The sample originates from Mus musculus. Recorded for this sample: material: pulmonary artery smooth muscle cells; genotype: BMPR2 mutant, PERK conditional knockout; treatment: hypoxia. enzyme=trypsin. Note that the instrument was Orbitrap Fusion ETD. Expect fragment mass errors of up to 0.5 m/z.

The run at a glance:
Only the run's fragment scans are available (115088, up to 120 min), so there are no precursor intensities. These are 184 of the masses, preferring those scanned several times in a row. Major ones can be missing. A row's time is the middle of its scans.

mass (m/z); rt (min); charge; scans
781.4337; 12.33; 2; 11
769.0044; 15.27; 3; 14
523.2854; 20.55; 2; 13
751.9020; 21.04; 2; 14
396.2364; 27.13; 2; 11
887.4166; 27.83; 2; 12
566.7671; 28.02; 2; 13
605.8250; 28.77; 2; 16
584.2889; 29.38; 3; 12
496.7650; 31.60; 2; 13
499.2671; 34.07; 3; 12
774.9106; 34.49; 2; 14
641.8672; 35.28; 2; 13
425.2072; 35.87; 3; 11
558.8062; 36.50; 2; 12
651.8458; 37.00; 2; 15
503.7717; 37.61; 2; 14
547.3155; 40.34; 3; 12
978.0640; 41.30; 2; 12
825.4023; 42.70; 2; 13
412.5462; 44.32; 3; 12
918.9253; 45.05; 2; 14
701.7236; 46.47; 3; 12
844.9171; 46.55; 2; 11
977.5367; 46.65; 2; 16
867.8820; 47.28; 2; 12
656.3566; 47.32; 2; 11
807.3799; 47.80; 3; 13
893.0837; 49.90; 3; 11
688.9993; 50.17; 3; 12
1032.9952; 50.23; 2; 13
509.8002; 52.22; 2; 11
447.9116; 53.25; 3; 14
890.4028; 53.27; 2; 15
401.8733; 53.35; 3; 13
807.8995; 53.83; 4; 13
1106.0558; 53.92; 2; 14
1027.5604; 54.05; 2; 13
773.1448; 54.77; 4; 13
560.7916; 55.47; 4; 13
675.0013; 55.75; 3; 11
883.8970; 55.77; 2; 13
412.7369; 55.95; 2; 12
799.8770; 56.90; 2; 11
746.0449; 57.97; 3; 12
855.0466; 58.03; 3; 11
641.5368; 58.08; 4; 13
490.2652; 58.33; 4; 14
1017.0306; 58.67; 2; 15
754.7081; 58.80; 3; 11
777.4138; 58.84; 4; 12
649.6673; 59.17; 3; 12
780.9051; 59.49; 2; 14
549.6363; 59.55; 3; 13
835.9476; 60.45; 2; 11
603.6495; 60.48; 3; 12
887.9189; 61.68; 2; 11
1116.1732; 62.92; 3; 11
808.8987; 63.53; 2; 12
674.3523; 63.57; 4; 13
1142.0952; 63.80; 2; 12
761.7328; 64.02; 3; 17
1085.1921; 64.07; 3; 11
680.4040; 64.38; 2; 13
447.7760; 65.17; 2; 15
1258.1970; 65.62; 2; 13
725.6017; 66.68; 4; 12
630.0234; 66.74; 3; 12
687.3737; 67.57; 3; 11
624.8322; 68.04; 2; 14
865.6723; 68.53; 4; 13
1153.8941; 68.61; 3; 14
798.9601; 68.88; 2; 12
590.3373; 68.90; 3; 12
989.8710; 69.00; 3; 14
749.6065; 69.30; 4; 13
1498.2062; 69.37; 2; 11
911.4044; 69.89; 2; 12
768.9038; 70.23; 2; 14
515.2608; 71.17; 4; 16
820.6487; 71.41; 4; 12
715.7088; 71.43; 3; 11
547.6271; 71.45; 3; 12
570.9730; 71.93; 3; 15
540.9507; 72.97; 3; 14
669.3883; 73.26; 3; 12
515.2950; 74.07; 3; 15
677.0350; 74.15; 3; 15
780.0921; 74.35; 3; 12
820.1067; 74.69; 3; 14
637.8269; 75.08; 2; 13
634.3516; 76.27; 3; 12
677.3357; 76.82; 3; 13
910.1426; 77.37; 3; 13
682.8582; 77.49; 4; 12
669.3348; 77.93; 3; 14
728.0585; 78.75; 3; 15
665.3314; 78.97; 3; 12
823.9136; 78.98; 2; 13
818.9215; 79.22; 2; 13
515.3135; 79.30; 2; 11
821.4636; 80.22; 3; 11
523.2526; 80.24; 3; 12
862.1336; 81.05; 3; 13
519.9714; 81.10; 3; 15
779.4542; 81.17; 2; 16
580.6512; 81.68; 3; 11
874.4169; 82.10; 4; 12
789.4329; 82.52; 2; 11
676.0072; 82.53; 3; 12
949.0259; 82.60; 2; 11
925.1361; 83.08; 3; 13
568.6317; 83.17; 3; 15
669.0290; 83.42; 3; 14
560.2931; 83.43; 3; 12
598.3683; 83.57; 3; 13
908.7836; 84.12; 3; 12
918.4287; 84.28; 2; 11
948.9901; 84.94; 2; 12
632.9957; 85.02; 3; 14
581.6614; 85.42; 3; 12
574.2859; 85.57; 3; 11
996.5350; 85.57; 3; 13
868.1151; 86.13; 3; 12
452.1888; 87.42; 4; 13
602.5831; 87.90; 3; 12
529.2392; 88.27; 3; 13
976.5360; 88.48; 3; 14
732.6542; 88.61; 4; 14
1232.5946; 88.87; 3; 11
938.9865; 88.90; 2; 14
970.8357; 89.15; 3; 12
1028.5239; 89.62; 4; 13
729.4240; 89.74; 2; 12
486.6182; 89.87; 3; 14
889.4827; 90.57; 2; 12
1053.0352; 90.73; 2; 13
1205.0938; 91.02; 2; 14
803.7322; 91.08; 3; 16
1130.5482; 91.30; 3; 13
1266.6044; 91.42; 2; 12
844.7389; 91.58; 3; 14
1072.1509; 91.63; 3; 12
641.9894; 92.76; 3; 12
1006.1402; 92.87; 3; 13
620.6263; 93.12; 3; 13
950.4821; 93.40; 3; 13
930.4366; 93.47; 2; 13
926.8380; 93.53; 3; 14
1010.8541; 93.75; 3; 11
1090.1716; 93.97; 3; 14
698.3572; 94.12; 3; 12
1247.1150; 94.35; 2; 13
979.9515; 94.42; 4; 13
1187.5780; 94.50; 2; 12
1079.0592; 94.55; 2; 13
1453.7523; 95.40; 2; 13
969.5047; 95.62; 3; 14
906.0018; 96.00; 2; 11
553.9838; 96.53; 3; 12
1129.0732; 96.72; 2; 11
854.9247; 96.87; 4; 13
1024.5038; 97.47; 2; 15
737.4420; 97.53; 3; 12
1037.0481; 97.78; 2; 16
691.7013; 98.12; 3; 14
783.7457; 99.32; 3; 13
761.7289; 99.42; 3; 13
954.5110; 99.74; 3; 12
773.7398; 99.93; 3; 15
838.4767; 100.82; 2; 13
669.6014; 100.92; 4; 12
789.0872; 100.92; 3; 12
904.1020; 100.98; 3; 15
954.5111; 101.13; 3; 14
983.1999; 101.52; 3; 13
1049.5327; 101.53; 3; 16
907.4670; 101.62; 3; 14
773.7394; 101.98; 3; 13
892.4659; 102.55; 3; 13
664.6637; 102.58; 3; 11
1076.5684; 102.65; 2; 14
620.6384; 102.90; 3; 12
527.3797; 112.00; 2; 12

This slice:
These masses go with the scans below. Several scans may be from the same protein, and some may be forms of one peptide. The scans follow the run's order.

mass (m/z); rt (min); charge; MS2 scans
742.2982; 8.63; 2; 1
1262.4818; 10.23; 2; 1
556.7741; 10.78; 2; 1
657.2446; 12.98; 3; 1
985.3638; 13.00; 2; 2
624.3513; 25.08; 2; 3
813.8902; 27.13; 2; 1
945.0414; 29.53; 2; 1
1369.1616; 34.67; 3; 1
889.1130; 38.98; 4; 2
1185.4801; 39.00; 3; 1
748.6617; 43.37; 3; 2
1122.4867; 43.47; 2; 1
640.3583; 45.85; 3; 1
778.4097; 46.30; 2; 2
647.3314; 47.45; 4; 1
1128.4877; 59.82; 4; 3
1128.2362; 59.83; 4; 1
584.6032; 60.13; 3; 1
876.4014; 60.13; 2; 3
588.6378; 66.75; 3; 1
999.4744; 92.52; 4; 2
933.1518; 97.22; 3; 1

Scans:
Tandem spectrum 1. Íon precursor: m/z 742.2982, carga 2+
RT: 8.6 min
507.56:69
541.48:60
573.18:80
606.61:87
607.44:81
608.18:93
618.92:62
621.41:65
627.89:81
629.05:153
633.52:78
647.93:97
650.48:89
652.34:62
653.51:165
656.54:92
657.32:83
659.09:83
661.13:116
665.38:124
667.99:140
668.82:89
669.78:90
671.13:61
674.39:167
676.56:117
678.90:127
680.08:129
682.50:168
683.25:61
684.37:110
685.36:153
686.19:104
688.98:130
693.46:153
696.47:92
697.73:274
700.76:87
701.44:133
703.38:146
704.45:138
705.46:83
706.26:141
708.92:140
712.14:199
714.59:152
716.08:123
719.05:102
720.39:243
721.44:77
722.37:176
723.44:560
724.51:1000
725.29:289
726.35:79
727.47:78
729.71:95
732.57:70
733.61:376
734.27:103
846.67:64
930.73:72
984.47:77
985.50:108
Fragment assignments:
ion	m/z
y5	608.18
y6 +N	722.37
prec-H2O²⁺	733.61
Putative IDs:
* QTGDVTC(+57.02)NC(+57.02)TDGR: fairly confident

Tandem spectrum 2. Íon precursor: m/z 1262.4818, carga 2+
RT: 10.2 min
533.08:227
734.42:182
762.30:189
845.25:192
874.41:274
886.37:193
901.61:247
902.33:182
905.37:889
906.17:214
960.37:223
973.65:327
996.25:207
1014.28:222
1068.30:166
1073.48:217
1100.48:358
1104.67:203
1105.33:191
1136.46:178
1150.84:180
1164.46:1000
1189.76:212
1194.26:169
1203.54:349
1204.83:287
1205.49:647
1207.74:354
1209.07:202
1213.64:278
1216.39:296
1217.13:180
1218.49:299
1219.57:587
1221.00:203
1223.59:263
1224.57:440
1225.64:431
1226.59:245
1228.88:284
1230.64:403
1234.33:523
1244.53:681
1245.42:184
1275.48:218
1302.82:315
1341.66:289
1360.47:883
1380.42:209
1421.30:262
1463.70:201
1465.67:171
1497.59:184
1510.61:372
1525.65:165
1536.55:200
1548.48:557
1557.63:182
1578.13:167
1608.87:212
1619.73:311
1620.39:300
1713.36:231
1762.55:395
Fragment assignments:
ion	m/z
y7	905.37
y10 +GSD	1164.46
y13 +C(+57.02)AD	1510.61
y15 +HD	1762.55
y19²⁺	1105.33
b6	762.30
b8 +HD	1014.28
b11 +C(+57.02)AD	1360.47
b8-H2O or b17²⁺	996.25
y7 iso1	906.17
Putative IDs:
* WKC(+57.02)DGDHDC(+57.02)ADGSDEKDC(+57.02)TPR: fairly confident

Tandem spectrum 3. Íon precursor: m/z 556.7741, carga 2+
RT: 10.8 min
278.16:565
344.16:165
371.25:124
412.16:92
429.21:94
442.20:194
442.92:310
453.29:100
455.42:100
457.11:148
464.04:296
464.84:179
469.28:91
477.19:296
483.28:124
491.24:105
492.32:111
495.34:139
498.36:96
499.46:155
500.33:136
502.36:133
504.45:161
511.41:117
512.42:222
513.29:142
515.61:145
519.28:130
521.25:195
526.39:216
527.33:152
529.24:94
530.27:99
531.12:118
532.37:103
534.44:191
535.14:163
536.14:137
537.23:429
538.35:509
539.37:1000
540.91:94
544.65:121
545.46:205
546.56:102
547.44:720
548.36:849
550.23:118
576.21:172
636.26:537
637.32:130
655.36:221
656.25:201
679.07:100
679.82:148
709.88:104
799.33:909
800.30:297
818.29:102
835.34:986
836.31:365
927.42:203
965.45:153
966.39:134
Fragment assignments:
ion	m/z
y2 +MK	278.16
y5 +GSD	537.23
y6 +V	636.26
y7 +Y	799.33
y8 +K	927.42
y9²⁺ +N	521.25
b4	477.19
b5 +V	576.21
b8 +GSD	835.34
b8-NH3	818.29
prec-H2O²⁺	547.44
y6 iso1	637.32
y7 iso1	800.30
b8 iso1	836.31
Putative IDs:
* ANKYVGSDMK: confident

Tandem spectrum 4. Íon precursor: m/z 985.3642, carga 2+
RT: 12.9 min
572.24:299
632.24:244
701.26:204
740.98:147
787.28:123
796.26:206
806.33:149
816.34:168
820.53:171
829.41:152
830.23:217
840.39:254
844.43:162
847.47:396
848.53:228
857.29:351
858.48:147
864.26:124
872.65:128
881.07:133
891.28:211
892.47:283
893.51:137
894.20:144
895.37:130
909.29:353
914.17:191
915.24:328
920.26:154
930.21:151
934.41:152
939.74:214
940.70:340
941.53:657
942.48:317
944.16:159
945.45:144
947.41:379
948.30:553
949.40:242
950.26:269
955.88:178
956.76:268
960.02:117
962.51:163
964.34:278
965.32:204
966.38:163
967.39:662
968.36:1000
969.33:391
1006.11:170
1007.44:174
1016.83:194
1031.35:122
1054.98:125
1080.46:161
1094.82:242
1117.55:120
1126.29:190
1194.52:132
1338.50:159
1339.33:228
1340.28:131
Fragment assignments:
ion	m/z
y6	632.24
y9 +C(+57.02)GD	964.34
y11 +DD	1194.52
y16²⁺	892.47
b7	891.28
b11	1338.50
b4-H2O	572.24
y9 iso1	965.32
Putative IDs:
* WKC(+57.02)DGEDDC(+57.02)GDGSDEPK: fairly confident

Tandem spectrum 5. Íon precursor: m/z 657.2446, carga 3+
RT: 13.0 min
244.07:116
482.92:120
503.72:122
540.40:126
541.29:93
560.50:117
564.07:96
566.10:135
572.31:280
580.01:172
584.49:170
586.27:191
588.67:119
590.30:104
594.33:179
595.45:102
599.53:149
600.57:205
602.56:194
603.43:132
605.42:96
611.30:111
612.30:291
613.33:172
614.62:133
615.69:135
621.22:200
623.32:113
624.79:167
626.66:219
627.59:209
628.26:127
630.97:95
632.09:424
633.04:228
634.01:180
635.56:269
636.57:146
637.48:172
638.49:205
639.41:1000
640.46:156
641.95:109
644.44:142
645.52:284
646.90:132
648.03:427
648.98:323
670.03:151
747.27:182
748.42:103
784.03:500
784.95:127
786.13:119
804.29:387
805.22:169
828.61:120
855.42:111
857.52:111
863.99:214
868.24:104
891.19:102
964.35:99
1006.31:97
The same neutral mass as scan 4, in a different charge state and at about the same time. The peaks in common include scan 4's b7, y6 and y9.
Fragment assignments:
ion	m/z
y2 +PK	244.07
y6	632.09
y7 +D	747.27
y8 +G	804.29
y9 +C(+57.02)	964.35
y9²⁺	482.92
y10²⁺ +D	540.40
b4	590.30
b7 +GED	891.19
b8 +D	1006.31
b8²⁺	503.72
b10²⁺ +C(+57.02)G	612.30
b11²⁺ +D	670.03
b15²⁺	863.99
y6 iso1	633.04
y8 iso1	805.22
Putative IDs:
* WKC(+57.02)DGEDDC(+57.02)GDGSDEPK: confident

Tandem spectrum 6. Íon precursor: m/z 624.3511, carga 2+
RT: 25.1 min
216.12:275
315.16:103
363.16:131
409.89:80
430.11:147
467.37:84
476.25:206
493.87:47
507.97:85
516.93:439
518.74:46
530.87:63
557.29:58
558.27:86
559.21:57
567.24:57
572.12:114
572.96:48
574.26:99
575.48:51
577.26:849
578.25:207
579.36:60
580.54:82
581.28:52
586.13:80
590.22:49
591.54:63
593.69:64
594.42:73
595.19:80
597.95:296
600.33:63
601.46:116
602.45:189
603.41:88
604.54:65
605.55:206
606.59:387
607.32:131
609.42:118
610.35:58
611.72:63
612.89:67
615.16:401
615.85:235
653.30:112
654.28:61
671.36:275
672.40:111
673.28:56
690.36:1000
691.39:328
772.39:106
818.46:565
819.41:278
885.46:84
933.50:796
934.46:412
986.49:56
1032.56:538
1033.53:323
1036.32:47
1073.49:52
Fragment assignments:
ion	m/z
y3 +TSR	363.16
y4 +L	476.25
y5 +T	577.26
y6 +L	690.36
y7 +K	818.46
y7²⁺	409.89
y8 +D	933.50
y8²⁺	467.37
y9 +V	1032.56
y9²⁺	516.93
b2 +SQ	216.12
b3 +V	315.16
b4 +D	430.11
b5 +K	558.27
b6 +L	671.36
b7 +T	772.39
b8 +L	885.46
b9 +T	986.49
b10 +S	1073.49
b6-H2O	653.30
prec-H2O²⁺	615.16
y5 iso1	578.25
y6 iso1	691.39
y7 iso1	819.41
y8 iso1	934.46
y9 iso1	1033.53
Putative IDs:
* SQVDKLTLTSR: confident

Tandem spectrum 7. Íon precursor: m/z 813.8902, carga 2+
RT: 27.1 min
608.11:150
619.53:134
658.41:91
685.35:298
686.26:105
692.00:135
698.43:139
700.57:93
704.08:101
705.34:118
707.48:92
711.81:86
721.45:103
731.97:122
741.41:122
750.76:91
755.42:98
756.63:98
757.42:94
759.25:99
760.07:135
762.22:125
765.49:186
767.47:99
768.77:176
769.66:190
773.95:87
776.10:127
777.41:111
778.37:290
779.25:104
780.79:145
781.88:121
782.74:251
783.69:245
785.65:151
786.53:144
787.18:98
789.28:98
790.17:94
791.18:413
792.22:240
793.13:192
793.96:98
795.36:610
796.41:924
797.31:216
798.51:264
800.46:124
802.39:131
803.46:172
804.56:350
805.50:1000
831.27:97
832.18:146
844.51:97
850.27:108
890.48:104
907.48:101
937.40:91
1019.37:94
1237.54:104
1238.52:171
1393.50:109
Fragment assignments:
ion	m/z
y5	608.11
y6 +I	721.45
b6	778.37
b8 +QI	1019.37
b11 +TC(+57.02)I	1393.50
prec-H2O²⁺	804.56
b6 iso1	779.25
Putative IDs:
* QFAC(+57.02)RDQITC(+57.02)ISK: fairly confident

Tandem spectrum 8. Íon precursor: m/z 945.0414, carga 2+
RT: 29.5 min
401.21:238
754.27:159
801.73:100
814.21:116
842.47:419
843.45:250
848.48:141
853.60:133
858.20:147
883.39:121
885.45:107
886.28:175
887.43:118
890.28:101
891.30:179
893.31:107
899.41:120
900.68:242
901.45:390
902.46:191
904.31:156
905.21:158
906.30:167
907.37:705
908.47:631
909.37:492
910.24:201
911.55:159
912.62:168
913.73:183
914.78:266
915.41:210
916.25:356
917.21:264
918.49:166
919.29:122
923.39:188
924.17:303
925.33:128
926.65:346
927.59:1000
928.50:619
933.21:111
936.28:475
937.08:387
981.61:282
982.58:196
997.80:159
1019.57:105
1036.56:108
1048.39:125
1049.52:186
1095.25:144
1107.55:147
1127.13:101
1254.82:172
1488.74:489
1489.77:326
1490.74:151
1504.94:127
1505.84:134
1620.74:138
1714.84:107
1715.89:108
Fragment assignments:
ion	m/z
y3 +IIR	401.21
y8	908.47
y9 +K	1036.56
y10 +A	1107.55
y14	1504.94
b8	853.60
b9 +K	981.61
b14	1488.74
b16 +II	1714.84
y9-NH3	1019.57
prec-H2O²⁺	936.28
b9 iso1	982.58
b14 iso1	1489.77
y14 iso1	1505.84
b16 iso1	1715.89
Putative IDs:
* LRDNGLLAKPTHGDIIR: fairly confident

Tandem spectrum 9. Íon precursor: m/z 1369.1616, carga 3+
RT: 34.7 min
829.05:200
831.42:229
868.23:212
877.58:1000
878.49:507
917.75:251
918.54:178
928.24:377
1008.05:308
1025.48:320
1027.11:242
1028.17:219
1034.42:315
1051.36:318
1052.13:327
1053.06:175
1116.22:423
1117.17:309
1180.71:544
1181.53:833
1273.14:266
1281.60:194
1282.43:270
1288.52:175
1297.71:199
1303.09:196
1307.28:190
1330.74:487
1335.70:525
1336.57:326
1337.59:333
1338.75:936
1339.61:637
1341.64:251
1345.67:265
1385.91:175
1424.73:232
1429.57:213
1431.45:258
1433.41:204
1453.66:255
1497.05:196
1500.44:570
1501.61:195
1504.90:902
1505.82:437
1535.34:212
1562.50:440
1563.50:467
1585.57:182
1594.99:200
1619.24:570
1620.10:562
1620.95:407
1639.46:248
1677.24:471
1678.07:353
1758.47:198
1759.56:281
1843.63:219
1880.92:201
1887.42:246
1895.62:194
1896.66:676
Fragment assignments:
ion	m/z
y13	1500.44
y14²⁺ +R	829.05
y15²⁺ +P	877.58
y17²⁺ +C(+57.02)T	1008.05
y18²⁺ +S	1051.36
y19²⁺ +E	1116.22
y20²⁺ +E	1180.71
y22²⁺ +SD	1281.60
y23²⁺ +N	1338.75
y25²⁺ +GD	1424.73
y26²⁺ +C(+57.02)	1504.90
y27²⁺ +D	1562.50
y28²⁺ +N	1619.24
y30²⁺ +YD	1758.47
y32²⁺ +C(+57.02)D	1895.62
b6	868.23
b11	1429.57
b21²⁺	1303.09
b23²⁺ +PC(+57.02)	1431.45
y13 iso1	1501.61
Putative IDs:
* WQC(+57.02)DYDNDC(+57.02)GDNSDEESC(+57.02)TPRPC(+57.02)SESEFSC(+57.02)ANGR selected as M+1: tentative
* WQC(+57.02)DYDNDC(+57.02)GDNSDEESC(+57.02)TPRPC(+57.02)SESEFSC(+57.02)AN(+0.98)GR: doubtful
* WQC(+57.02)DYDNDC(+57.02)GDN(+0.98)SDEESC(+57.02)TPRPC(+57.02)SESEFSC(+57.02)ANGR: doubtful

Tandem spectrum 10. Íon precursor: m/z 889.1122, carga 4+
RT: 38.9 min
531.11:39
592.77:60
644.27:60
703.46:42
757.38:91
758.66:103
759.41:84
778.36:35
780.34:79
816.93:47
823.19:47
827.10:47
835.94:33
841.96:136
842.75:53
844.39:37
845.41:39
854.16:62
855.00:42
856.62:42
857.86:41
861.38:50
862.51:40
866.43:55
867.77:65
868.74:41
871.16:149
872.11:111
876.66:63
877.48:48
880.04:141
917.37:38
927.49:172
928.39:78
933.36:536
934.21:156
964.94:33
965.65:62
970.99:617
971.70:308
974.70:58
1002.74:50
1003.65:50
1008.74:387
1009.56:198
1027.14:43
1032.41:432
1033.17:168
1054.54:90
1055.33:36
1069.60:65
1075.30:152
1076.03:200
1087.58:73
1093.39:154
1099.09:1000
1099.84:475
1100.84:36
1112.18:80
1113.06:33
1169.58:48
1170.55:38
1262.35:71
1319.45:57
Fragment assignments:
ion	m/z
y6	778.36
y18²⁺	1054.54
y19²⁺ +D	1112.18
y20²⁺ +D	1169.58
y22³⁺ +GQ	841.96
y24³⁺ +C(+57.02)N	933.36
y25³⁺ +L	970.99
y26³⁺ +L	1008.74
y27³⁺ +A	1032.41
y29³⁺ +AE	1099.09
b5	531.11
b6 +L	644.27
b7 +L	757.38
b8 +C(+57.02)	917.37
y28³⁺ or b20-H2O²⁺	1075.30
Putative IDs:
* C(+57.02)VAEALLC(+57.02)NGQDDC(+57.02)GDGSDERGC(+57.02)HVNEC(+57.02)LSR: confident

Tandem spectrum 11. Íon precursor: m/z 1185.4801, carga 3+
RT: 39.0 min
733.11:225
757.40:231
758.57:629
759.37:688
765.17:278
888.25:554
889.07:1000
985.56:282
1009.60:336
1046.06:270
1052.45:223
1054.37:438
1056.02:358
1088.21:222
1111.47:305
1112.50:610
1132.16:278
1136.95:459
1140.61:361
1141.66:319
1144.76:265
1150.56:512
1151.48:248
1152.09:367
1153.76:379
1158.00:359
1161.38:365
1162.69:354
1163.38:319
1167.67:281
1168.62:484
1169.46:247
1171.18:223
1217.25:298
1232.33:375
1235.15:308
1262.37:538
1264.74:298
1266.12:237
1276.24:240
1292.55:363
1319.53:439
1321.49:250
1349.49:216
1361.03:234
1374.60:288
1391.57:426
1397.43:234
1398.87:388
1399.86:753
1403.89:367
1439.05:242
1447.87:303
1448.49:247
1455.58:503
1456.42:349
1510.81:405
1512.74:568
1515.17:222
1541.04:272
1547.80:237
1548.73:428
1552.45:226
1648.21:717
Fragment assignments:
ion	m/z
y15²⁺	888.25
y18²⁺ +C(+57.02)GD	1054.37
y23²⁺	1319.53
y24²⁺ +C(+57.02)	1399.86
y26²⁺ +LL	1512.74
y29²⁺ +AEA	1648.21
y30³⁺ +V	1132.16
b7	757.40
b21²⁺	1162.69
b27²⁺	1510.81
Putative IDs:
* C(+57.02)VAEALLC(+57.02)N(+0.98)GQDDC(+57.02)GDGSDERGC(+57.02)HVNEC(+57.02)LSR: leaning
* C(+57.02)VAEALLC(+57.02)NGQ(+0.98)DDC(+57.02)GDGSDERGC(+57.02)HVNEC(+57.02)LSR: doubtful
Localization is not certain.

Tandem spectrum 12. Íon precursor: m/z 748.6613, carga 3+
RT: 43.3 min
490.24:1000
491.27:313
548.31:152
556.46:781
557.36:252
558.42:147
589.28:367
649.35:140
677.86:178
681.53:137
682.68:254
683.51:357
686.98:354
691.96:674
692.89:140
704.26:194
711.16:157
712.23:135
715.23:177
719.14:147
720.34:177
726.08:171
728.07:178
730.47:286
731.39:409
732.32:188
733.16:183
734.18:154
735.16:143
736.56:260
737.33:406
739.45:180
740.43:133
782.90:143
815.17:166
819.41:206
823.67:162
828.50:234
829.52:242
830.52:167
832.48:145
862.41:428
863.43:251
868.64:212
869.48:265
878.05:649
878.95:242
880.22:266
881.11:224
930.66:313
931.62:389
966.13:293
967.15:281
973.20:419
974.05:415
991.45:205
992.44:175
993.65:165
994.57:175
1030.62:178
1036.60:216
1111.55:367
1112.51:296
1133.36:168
Fragment assignments:
ion	m/z
y4	490.24
y5 +V	589.28
y7 +LC(+57.02)	862.41
y8 +E	991.45
b9²⁺	548.31
b12²⁺ +GTE	691.96
b14²⁺ +LC(+57.02)	828.50
b15²⁺ +V	878.05
y4 iso1	491.27
y7 iso1	863.43
Putative IDs:
* C(+57.02)PPNEHSC(+57.02)LGTELC(+57.02)VPMSR: confident

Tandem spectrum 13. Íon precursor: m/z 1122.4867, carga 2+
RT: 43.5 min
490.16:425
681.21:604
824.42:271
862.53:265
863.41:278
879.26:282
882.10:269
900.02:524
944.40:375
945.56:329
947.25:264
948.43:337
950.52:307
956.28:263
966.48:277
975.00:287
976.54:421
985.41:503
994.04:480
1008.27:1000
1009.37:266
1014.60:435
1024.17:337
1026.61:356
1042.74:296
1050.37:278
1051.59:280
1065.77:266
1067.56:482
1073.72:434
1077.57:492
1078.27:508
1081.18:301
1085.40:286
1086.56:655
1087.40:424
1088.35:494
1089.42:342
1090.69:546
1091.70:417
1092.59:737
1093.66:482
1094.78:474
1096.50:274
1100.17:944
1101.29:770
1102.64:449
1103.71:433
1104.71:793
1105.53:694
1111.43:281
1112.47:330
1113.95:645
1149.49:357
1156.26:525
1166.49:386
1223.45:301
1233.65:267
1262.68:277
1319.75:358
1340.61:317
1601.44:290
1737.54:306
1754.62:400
Fragment assignments:
ion	m/z
y4	490.16
y7 +LC(+57.02)V	862.53
y9 +TE	1092.59
y10 +G	1149.49
y11 +L	1262.68
y17²⁺	994.04
y18²⁺ +P	1042.74
b15	1754.62
y9 iso1	1093.66
Putative IDs:
* C(+57.02)PPNEHSC(+57.02)LGTELC(+57.02)VPMSR: fairly confident

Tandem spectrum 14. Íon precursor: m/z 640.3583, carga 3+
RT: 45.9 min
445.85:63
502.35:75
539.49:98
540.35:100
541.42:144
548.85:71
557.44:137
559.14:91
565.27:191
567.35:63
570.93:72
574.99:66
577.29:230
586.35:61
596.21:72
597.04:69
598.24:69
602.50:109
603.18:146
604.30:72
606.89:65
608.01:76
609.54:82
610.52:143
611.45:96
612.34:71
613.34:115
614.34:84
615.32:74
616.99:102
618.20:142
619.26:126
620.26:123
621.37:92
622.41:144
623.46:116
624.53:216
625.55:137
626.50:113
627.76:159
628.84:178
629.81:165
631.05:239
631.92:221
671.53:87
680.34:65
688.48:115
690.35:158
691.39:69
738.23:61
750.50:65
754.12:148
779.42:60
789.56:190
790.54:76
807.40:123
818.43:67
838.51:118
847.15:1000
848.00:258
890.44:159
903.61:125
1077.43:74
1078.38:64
Against scan 6, the neutral mass is about 671.37 Da heavier. Shared peaks include that scan's y5, y6 and y7.
Fragment assignments:
ion	m/z
y5	577.29
y6 +L	690.35
y7 +K	818.43
y11²⁺	624.53
y12²⁺ +K	688.48
y13²⁺ +M	754.12
y14²⁺ +A	789.56
y15²⁺ +D	847.15
y15³⁺	565.27
y16²⁺ +I	903.61
y6 iso1	691.39
Putative IDs:
* IIDAMKSQVDKLTLTSR: confident

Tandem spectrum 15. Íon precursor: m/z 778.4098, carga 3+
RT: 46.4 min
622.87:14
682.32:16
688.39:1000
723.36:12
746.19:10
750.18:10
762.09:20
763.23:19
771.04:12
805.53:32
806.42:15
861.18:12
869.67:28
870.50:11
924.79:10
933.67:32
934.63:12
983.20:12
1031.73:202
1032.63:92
Fragment assignments:
ion	m/z
y6	688.39
Putative IDs:
* EAENHTAIVHFLLIGLSEDPK: tentative

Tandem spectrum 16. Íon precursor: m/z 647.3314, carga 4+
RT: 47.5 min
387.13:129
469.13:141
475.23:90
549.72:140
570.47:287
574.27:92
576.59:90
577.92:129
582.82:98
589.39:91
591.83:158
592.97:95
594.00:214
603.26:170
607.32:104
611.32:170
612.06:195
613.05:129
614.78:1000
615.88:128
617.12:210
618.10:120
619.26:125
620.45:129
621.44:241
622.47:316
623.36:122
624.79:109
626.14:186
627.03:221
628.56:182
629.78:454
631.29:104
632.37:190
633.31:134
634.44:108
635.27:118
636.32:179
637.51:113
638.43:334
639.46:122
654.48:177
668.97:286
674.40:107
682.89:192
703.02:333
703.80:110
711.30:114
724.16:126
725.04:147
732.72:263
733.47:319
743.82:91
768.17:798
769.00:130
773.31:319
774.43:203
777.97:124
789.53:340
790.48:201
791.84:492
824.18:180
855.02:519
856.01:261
Fragment assignments:
ion	m/z
y11²⁺	654.48
y12²⁺ +P	703.02
y21³⁺	791.84
b11²⁺	591.83
Putative IDs:
* TIHRETGSGGWPNGLTVDYLEKR: leaning

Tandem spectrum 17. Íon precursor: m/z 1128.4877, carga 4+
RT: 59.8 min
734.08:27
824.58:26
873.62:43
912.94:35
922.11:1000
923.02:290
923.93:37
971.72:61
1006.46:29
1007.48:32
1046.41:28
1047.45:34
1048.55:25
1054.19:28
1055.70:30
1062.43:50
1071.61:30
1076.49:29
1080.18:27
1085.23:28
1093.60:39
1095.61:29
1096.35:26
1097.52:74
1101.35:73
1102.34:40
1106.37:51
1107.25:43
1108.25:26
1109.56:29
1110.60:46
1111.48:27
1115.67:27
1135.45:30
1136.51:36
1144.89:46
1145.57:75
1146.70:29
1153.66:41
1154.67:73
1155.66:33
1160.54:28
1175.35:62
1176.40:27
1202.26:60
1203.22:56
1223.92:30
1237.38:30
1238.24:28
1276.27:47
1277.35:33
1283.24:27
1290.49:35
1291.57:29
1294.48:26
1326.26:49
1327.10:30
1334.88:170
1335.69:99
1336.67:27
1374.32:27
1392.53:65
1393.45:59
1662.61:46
Fragment assignments:
ion	m/z
y10	1135.45
y16²⁺	922.11
b9	1062.43
b10 +L	1175.35
b11 +D	1290.49
b15	1662.61
b24²⁺	1334.88
b10 iso1	1176.40
b11 iso1	1291.57
Putative IDs:
* QC(+57.02)AC(+57.02)AEDQVLDTDGVTC(+57.02)LANPSYVPPPQC(+57.02)QPGEFAC(+57.02)ANNR selected as M+1: leaning

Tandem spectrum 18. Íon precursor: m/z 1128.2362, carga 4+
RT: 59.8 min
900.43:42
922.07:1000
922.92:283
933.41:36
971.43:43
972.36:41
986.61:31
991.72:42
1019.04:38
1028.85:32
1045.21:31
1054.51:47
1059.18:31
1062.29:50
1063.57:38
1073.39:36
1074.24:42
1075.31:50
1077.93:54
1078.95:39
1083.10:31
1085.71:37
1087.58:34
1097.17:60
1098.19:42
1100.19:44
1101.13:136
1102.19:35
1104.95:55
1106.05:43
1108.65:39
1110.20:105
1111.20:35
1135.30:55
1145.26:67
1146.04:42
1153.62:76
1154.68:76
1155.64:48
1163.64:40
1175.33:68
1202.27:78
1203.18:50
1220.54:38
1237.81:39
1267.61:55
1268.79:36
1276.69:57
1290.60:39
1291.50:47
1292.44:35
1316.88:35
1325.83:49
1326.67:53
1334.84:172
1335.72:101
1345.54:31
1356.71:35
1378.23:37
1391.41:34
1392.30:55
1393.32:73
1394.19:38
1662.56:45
Fragment assignments:
ion	m/z
y10	1135.30
y16²⁺	922.07
b9	1062.29
b10 +L	1175.33
b12 +DT	1391.41
b15 +DGV	1662.56
b24²⁺	1334.84
Putative IDs:
* QC(+57.02)AC(+57.02)AEDQVLDTDGVTC(+57.02)LANPSYVPPPQC(+57.02)QPGEFAC(+57.02)ANNR: fairly confident

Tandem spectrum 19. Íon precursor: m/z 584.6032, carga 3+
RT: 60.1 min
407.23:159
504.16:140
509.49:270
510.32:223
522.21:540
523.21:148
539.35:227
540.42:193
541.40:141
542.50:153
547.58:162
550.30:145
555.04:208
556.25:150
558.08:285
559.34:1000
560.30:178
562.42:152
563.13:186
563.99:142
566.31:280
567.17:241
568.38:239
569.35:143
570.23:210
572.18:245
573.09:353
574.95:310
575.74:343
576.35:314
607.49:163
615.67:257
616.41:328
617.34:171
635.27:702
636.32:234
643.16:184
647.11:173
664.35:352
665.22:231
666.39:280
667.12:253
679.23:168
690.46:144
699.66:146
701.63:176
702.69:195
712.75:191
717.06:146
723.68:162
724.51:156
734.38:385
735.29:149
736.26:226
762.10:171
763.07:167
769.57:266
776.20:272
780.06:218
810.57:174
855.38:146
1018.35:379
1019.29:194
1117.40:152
Fragment assignments:
ion	m/z
y3 +TMR	407.23
y4 +D	522.21
y5 +I	635.27
y6 +V	734.38
b6	647.11
b7 +E	776.20
b9 +LE	1018.35
b10 +V	1117.40
b10²⁺	559.34
b11²⁺ +I	615.67
y4-H2O	504.16
b12-H2O²⁺	664.35
y4 iso1	523.21
y5 iso1	636.32
y6 iso1	735.29
b9 iso1	1019.29
Putative IDs:
* C(+57.02)NLDGSELEVIDTMR: confident

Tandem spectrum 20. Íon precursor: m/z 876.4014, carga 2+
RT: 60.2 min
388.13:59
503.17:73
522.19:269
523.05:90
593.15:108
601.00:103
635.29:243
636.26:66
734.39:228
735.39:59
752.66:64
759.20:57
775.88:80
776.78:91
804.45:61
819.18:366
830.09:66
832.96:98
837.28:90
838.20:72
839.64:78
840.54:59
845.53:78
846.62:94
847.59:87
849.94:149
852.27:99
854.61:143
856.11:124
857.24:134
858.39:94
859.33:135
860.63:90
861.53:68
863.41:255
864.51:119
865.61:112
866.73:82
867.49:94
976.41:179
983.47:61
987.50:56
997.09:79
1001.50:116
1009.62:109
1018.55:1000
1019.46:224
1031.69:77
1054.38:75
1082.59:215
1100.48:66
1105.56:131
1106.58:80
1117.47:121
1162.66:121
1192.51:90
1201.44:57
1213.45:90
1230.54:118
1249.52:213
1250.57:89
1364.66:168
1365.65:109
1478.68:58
Same neutral mass as scan 19, at another charge and at about the same time. Shared peaks include that scan's b9, b10, y4, y5 and y6.
Fragment assignments:
ion	m/z
y4	522.19
y5 +I	635.29
y6 +V	734.39
y7 +E	863.41
y8 +L	976.41
y9 +E	1105.56
y10 +S	1192.51
y11 +G	1249.52
y12 +D	1364.66
b3 +C(+57.02)NL	388.13
b4 +D	503.17
b9	1018.55
b10 +V	1117.47
b11 +I	1230.54
y7-H2O	845.53
b7-NH3	759.20
b10-NH3	1100.48
b11-NH3	1213.45
prec-H2O²⁺	867.49
y4 iso1	523.05
y5 iso1	636.26
y6 iso1	735.39
y7 iso1	864.51
b9 iso1	1019.46
y9 iso1	1106.58
y11 iso1	1250.57
y12 iso1	1365.65
Putative IDs:
* C(+57.02)NLDGSELEVIDTMR: confident

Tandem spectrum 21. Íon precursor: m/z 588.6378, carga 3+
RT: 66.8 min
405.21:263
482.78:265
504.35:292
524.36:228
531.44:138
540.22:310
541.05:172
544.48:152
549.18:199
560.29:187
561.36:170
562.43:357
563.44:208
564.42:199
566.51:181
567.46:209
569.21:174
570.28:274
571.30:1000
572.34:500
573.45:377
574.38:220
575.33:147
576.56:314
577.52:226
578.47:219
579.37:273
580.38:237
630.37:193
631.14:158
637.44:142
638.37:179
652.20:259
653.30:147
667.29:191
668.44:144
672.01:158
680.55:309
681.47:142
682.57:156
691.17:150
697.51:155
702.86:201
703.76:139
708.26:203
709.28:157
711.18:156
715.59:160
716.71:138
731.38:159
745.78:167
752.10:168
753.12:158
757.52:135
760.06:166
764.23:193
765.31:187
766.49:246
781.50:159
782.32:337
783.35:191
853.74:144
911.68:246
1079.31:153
Fragment assignments:
ion	m/z
y3 +TER	405.21
y4 +V	504.35
y5 +Y	667.29
y6 +D	782.32
y10²⁺	576.56
y12²⁺ +PN	682.57
b10²⁺	549.18
b12²⁺ +YV	680.55
b10-H2O²⁺	540.22
y6 iso1	783.35
Putative IDs:
* ITWPNGLTVDYVTER: fairly confident

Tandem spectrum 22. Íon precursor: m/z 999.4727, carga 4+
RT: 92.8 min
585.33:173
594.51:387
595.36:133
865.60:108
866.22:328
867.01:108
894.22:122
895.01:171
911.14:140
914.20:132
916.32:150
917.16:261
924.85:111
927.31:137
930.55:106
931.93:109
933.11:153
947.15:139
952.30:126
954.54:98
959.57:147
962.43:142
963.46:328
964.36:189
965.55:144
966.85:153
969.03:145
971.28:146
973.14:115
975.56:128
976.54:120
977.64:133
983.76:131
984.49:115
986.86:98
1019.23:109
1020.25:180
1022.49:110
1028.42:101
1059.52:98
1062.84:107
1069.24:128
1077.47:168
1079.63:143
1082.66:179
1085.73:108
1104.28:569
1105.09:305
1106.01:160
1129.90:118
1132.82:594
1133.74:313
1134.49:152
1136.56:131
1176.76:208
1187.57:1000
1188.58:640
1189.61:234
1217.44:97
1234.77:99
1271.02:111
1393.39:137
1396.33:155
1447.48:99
Fragment assignments:
ion	m/z
y5	585.33
y8 +NDL	927.31
y10 +PY	1187.57
y10²⁺	594.51
y19²⁺	1104.28
y20²⁺ +G	1132.82
y22²⁺ +GF	1234.77
b10	963.46
b10 iso1	964.36
y10 iso1	1188.58
Putative IDs:
* TLSAISSSTDPTSYDGFGPFMPGFETIPYNDLPALER selected as M+1: doubtful
* TLSAISSSTDPTSYDGFGPFMPGFETIPYN(+0.98)DLPALER: doubtful
The 1 Da shift has two readings: isotope or deamidation.

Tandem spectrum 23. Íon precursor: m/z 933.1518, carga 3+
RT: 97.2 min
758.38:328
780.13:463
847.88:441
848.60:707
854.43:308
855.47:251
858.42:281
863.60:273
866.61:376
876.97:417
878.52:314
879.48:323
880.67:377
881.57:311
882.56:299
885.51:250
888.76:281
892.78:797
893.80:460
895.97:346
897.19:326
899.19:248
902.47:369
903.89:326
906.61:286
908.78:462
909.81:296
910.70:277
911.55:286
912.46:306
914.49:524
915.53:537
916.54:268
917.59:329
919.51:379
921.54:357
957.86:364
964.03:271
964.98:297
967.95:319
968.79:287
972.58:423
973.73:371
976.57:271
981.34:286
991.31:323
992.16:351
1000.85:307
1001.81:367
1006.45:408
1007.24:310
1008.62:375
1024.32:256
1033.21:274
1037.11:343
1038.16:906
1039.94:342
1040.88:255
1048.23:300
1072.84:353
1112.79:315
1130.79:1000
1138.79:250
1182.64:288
Fragment assignments: no assignments
Putative IDs: no confident match

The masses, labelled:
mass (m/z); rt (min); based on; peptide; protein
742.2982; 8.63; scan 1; QTGDVTC(+57.02)NC(+57.02)TDGR; Lrp1
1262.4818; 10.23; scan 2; WKC(+57.02)DGDHDC(+57.02)ADGSDEKDC(+57.02)TPR; Lrp1
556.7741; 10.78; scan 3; ANKYVGSDMK; Lrp1
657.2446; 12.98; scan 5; WKC(+57.02)DGEDDC(+57.02)GDGSDEPK; Lrp1
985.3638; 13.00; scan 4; WKC(+57.02)DGEDDC(+57.02)GDGSDEPK; Lrp1
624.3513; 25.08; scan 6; SQVDKLTLTSR; Oat
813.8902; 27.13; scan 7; QFAC(+57.02)RDQITC(+57.02)ISK; Lrp1
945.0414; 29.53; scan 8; LRDNGLLAKPTHGDIIR; Oat
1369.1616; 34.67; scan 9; WQC(+57.02)DYDNDC(+57.02)GDNSDEESC(+57.02)TPRPC(+57.02)SESEFSC(+57.02)ANGR selected as M+1 (modification uncertain); Lrp1
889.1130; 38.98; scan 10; C(+57.02)VAEALLC(+57.02)NGQDDC(+57.02)GDGSDERGC(+57.02)HVNEC(+57.02)LSR; Lrp1
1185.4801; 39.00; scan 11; C(+57.02)VAEALLC(+57.02)N(+0.98)GQDDC(+57.02)GDGSDERGC(+57.02)HVNEC(+57.02)LSR (uncertain); Lrp1, if the peptide is right
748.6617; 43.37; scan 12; C(+57.02)PPNEHSC(+57.02)LGTELC(+57.02)VPMSR; Lrp1
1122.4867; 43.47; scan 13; C(+57.02)PPNEHSC(+57.02)LGTELC(+57.02)VPMSR; Lrp1
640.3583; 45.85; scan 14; IIDAMKSQVDKLTLTSR; Oat
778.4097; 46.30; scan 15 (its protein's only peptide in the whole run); EAENHTAIVHFLLIGLSEDPK (uncertain); Or7d10, if the peptide is right (rests on one peptide)
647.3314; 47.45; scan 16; TIHRETGSGGWPNGLTVDYLEKR (uncertain); Lrp1, if the peptide is right
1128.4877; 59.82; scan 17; QC(+57.02)AC(+57.02)AEDQVLDTDGVTC(+57.02)LANPSYVPPPQC(+57.02)QPGEFAC(+57.02)ANNR selected as M+1 (uncertain); Lrp1, if the peptide is right
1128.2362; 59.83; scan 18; QC(+57.02)AC(+57.02)AEDQVLDTDGVTC(+57.02)LANPSYVPPPQC(+57.02)QPGEFAC(+57.02)ANNR; Lrp1
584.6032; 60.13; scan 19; C(+57.02)NLDGSELEVIDTMR; Lrp1
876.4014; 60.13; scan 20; C(+57.02)NLDGSELEVIDTMR; Lrp1
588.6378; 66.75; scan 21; ITWPNGLTVDYVTER; Lrp1
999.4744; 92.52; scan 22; TLSAISSSTDPTSYDGFGPFMPGFETIPYNDLPALER selected as M+1 (only a guess); Oat, if the peptide is right
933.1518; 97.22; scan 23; unassigned; -

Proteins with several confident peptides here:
- Scans 1, 2, 3, 4, 5, 7, 9, 10, 12, 13, 18, 19, 20 and 21: 11 peptides of Prolow-density lipoprotein receptor-related protein 1 (Lrp1, Q91ZX7). These scans cover residues 32-44, 73-91, 827-866, 1770-1784, 2446-2455, 2918-2948, 3189-3203, 3513-3529, 3554-3587, 3593-3613 and 4358-4370 of its 4545 residues. Scans 11, 16 and 17 may belong here too.
- Scans 6, 8 and 14: 3 peptides of Ornithine aminotransferase, mitochondrial (Oat, P29758). These scans cover residues 97-113 and 397-413 of its 439 residues. Scan 22 may belong here too.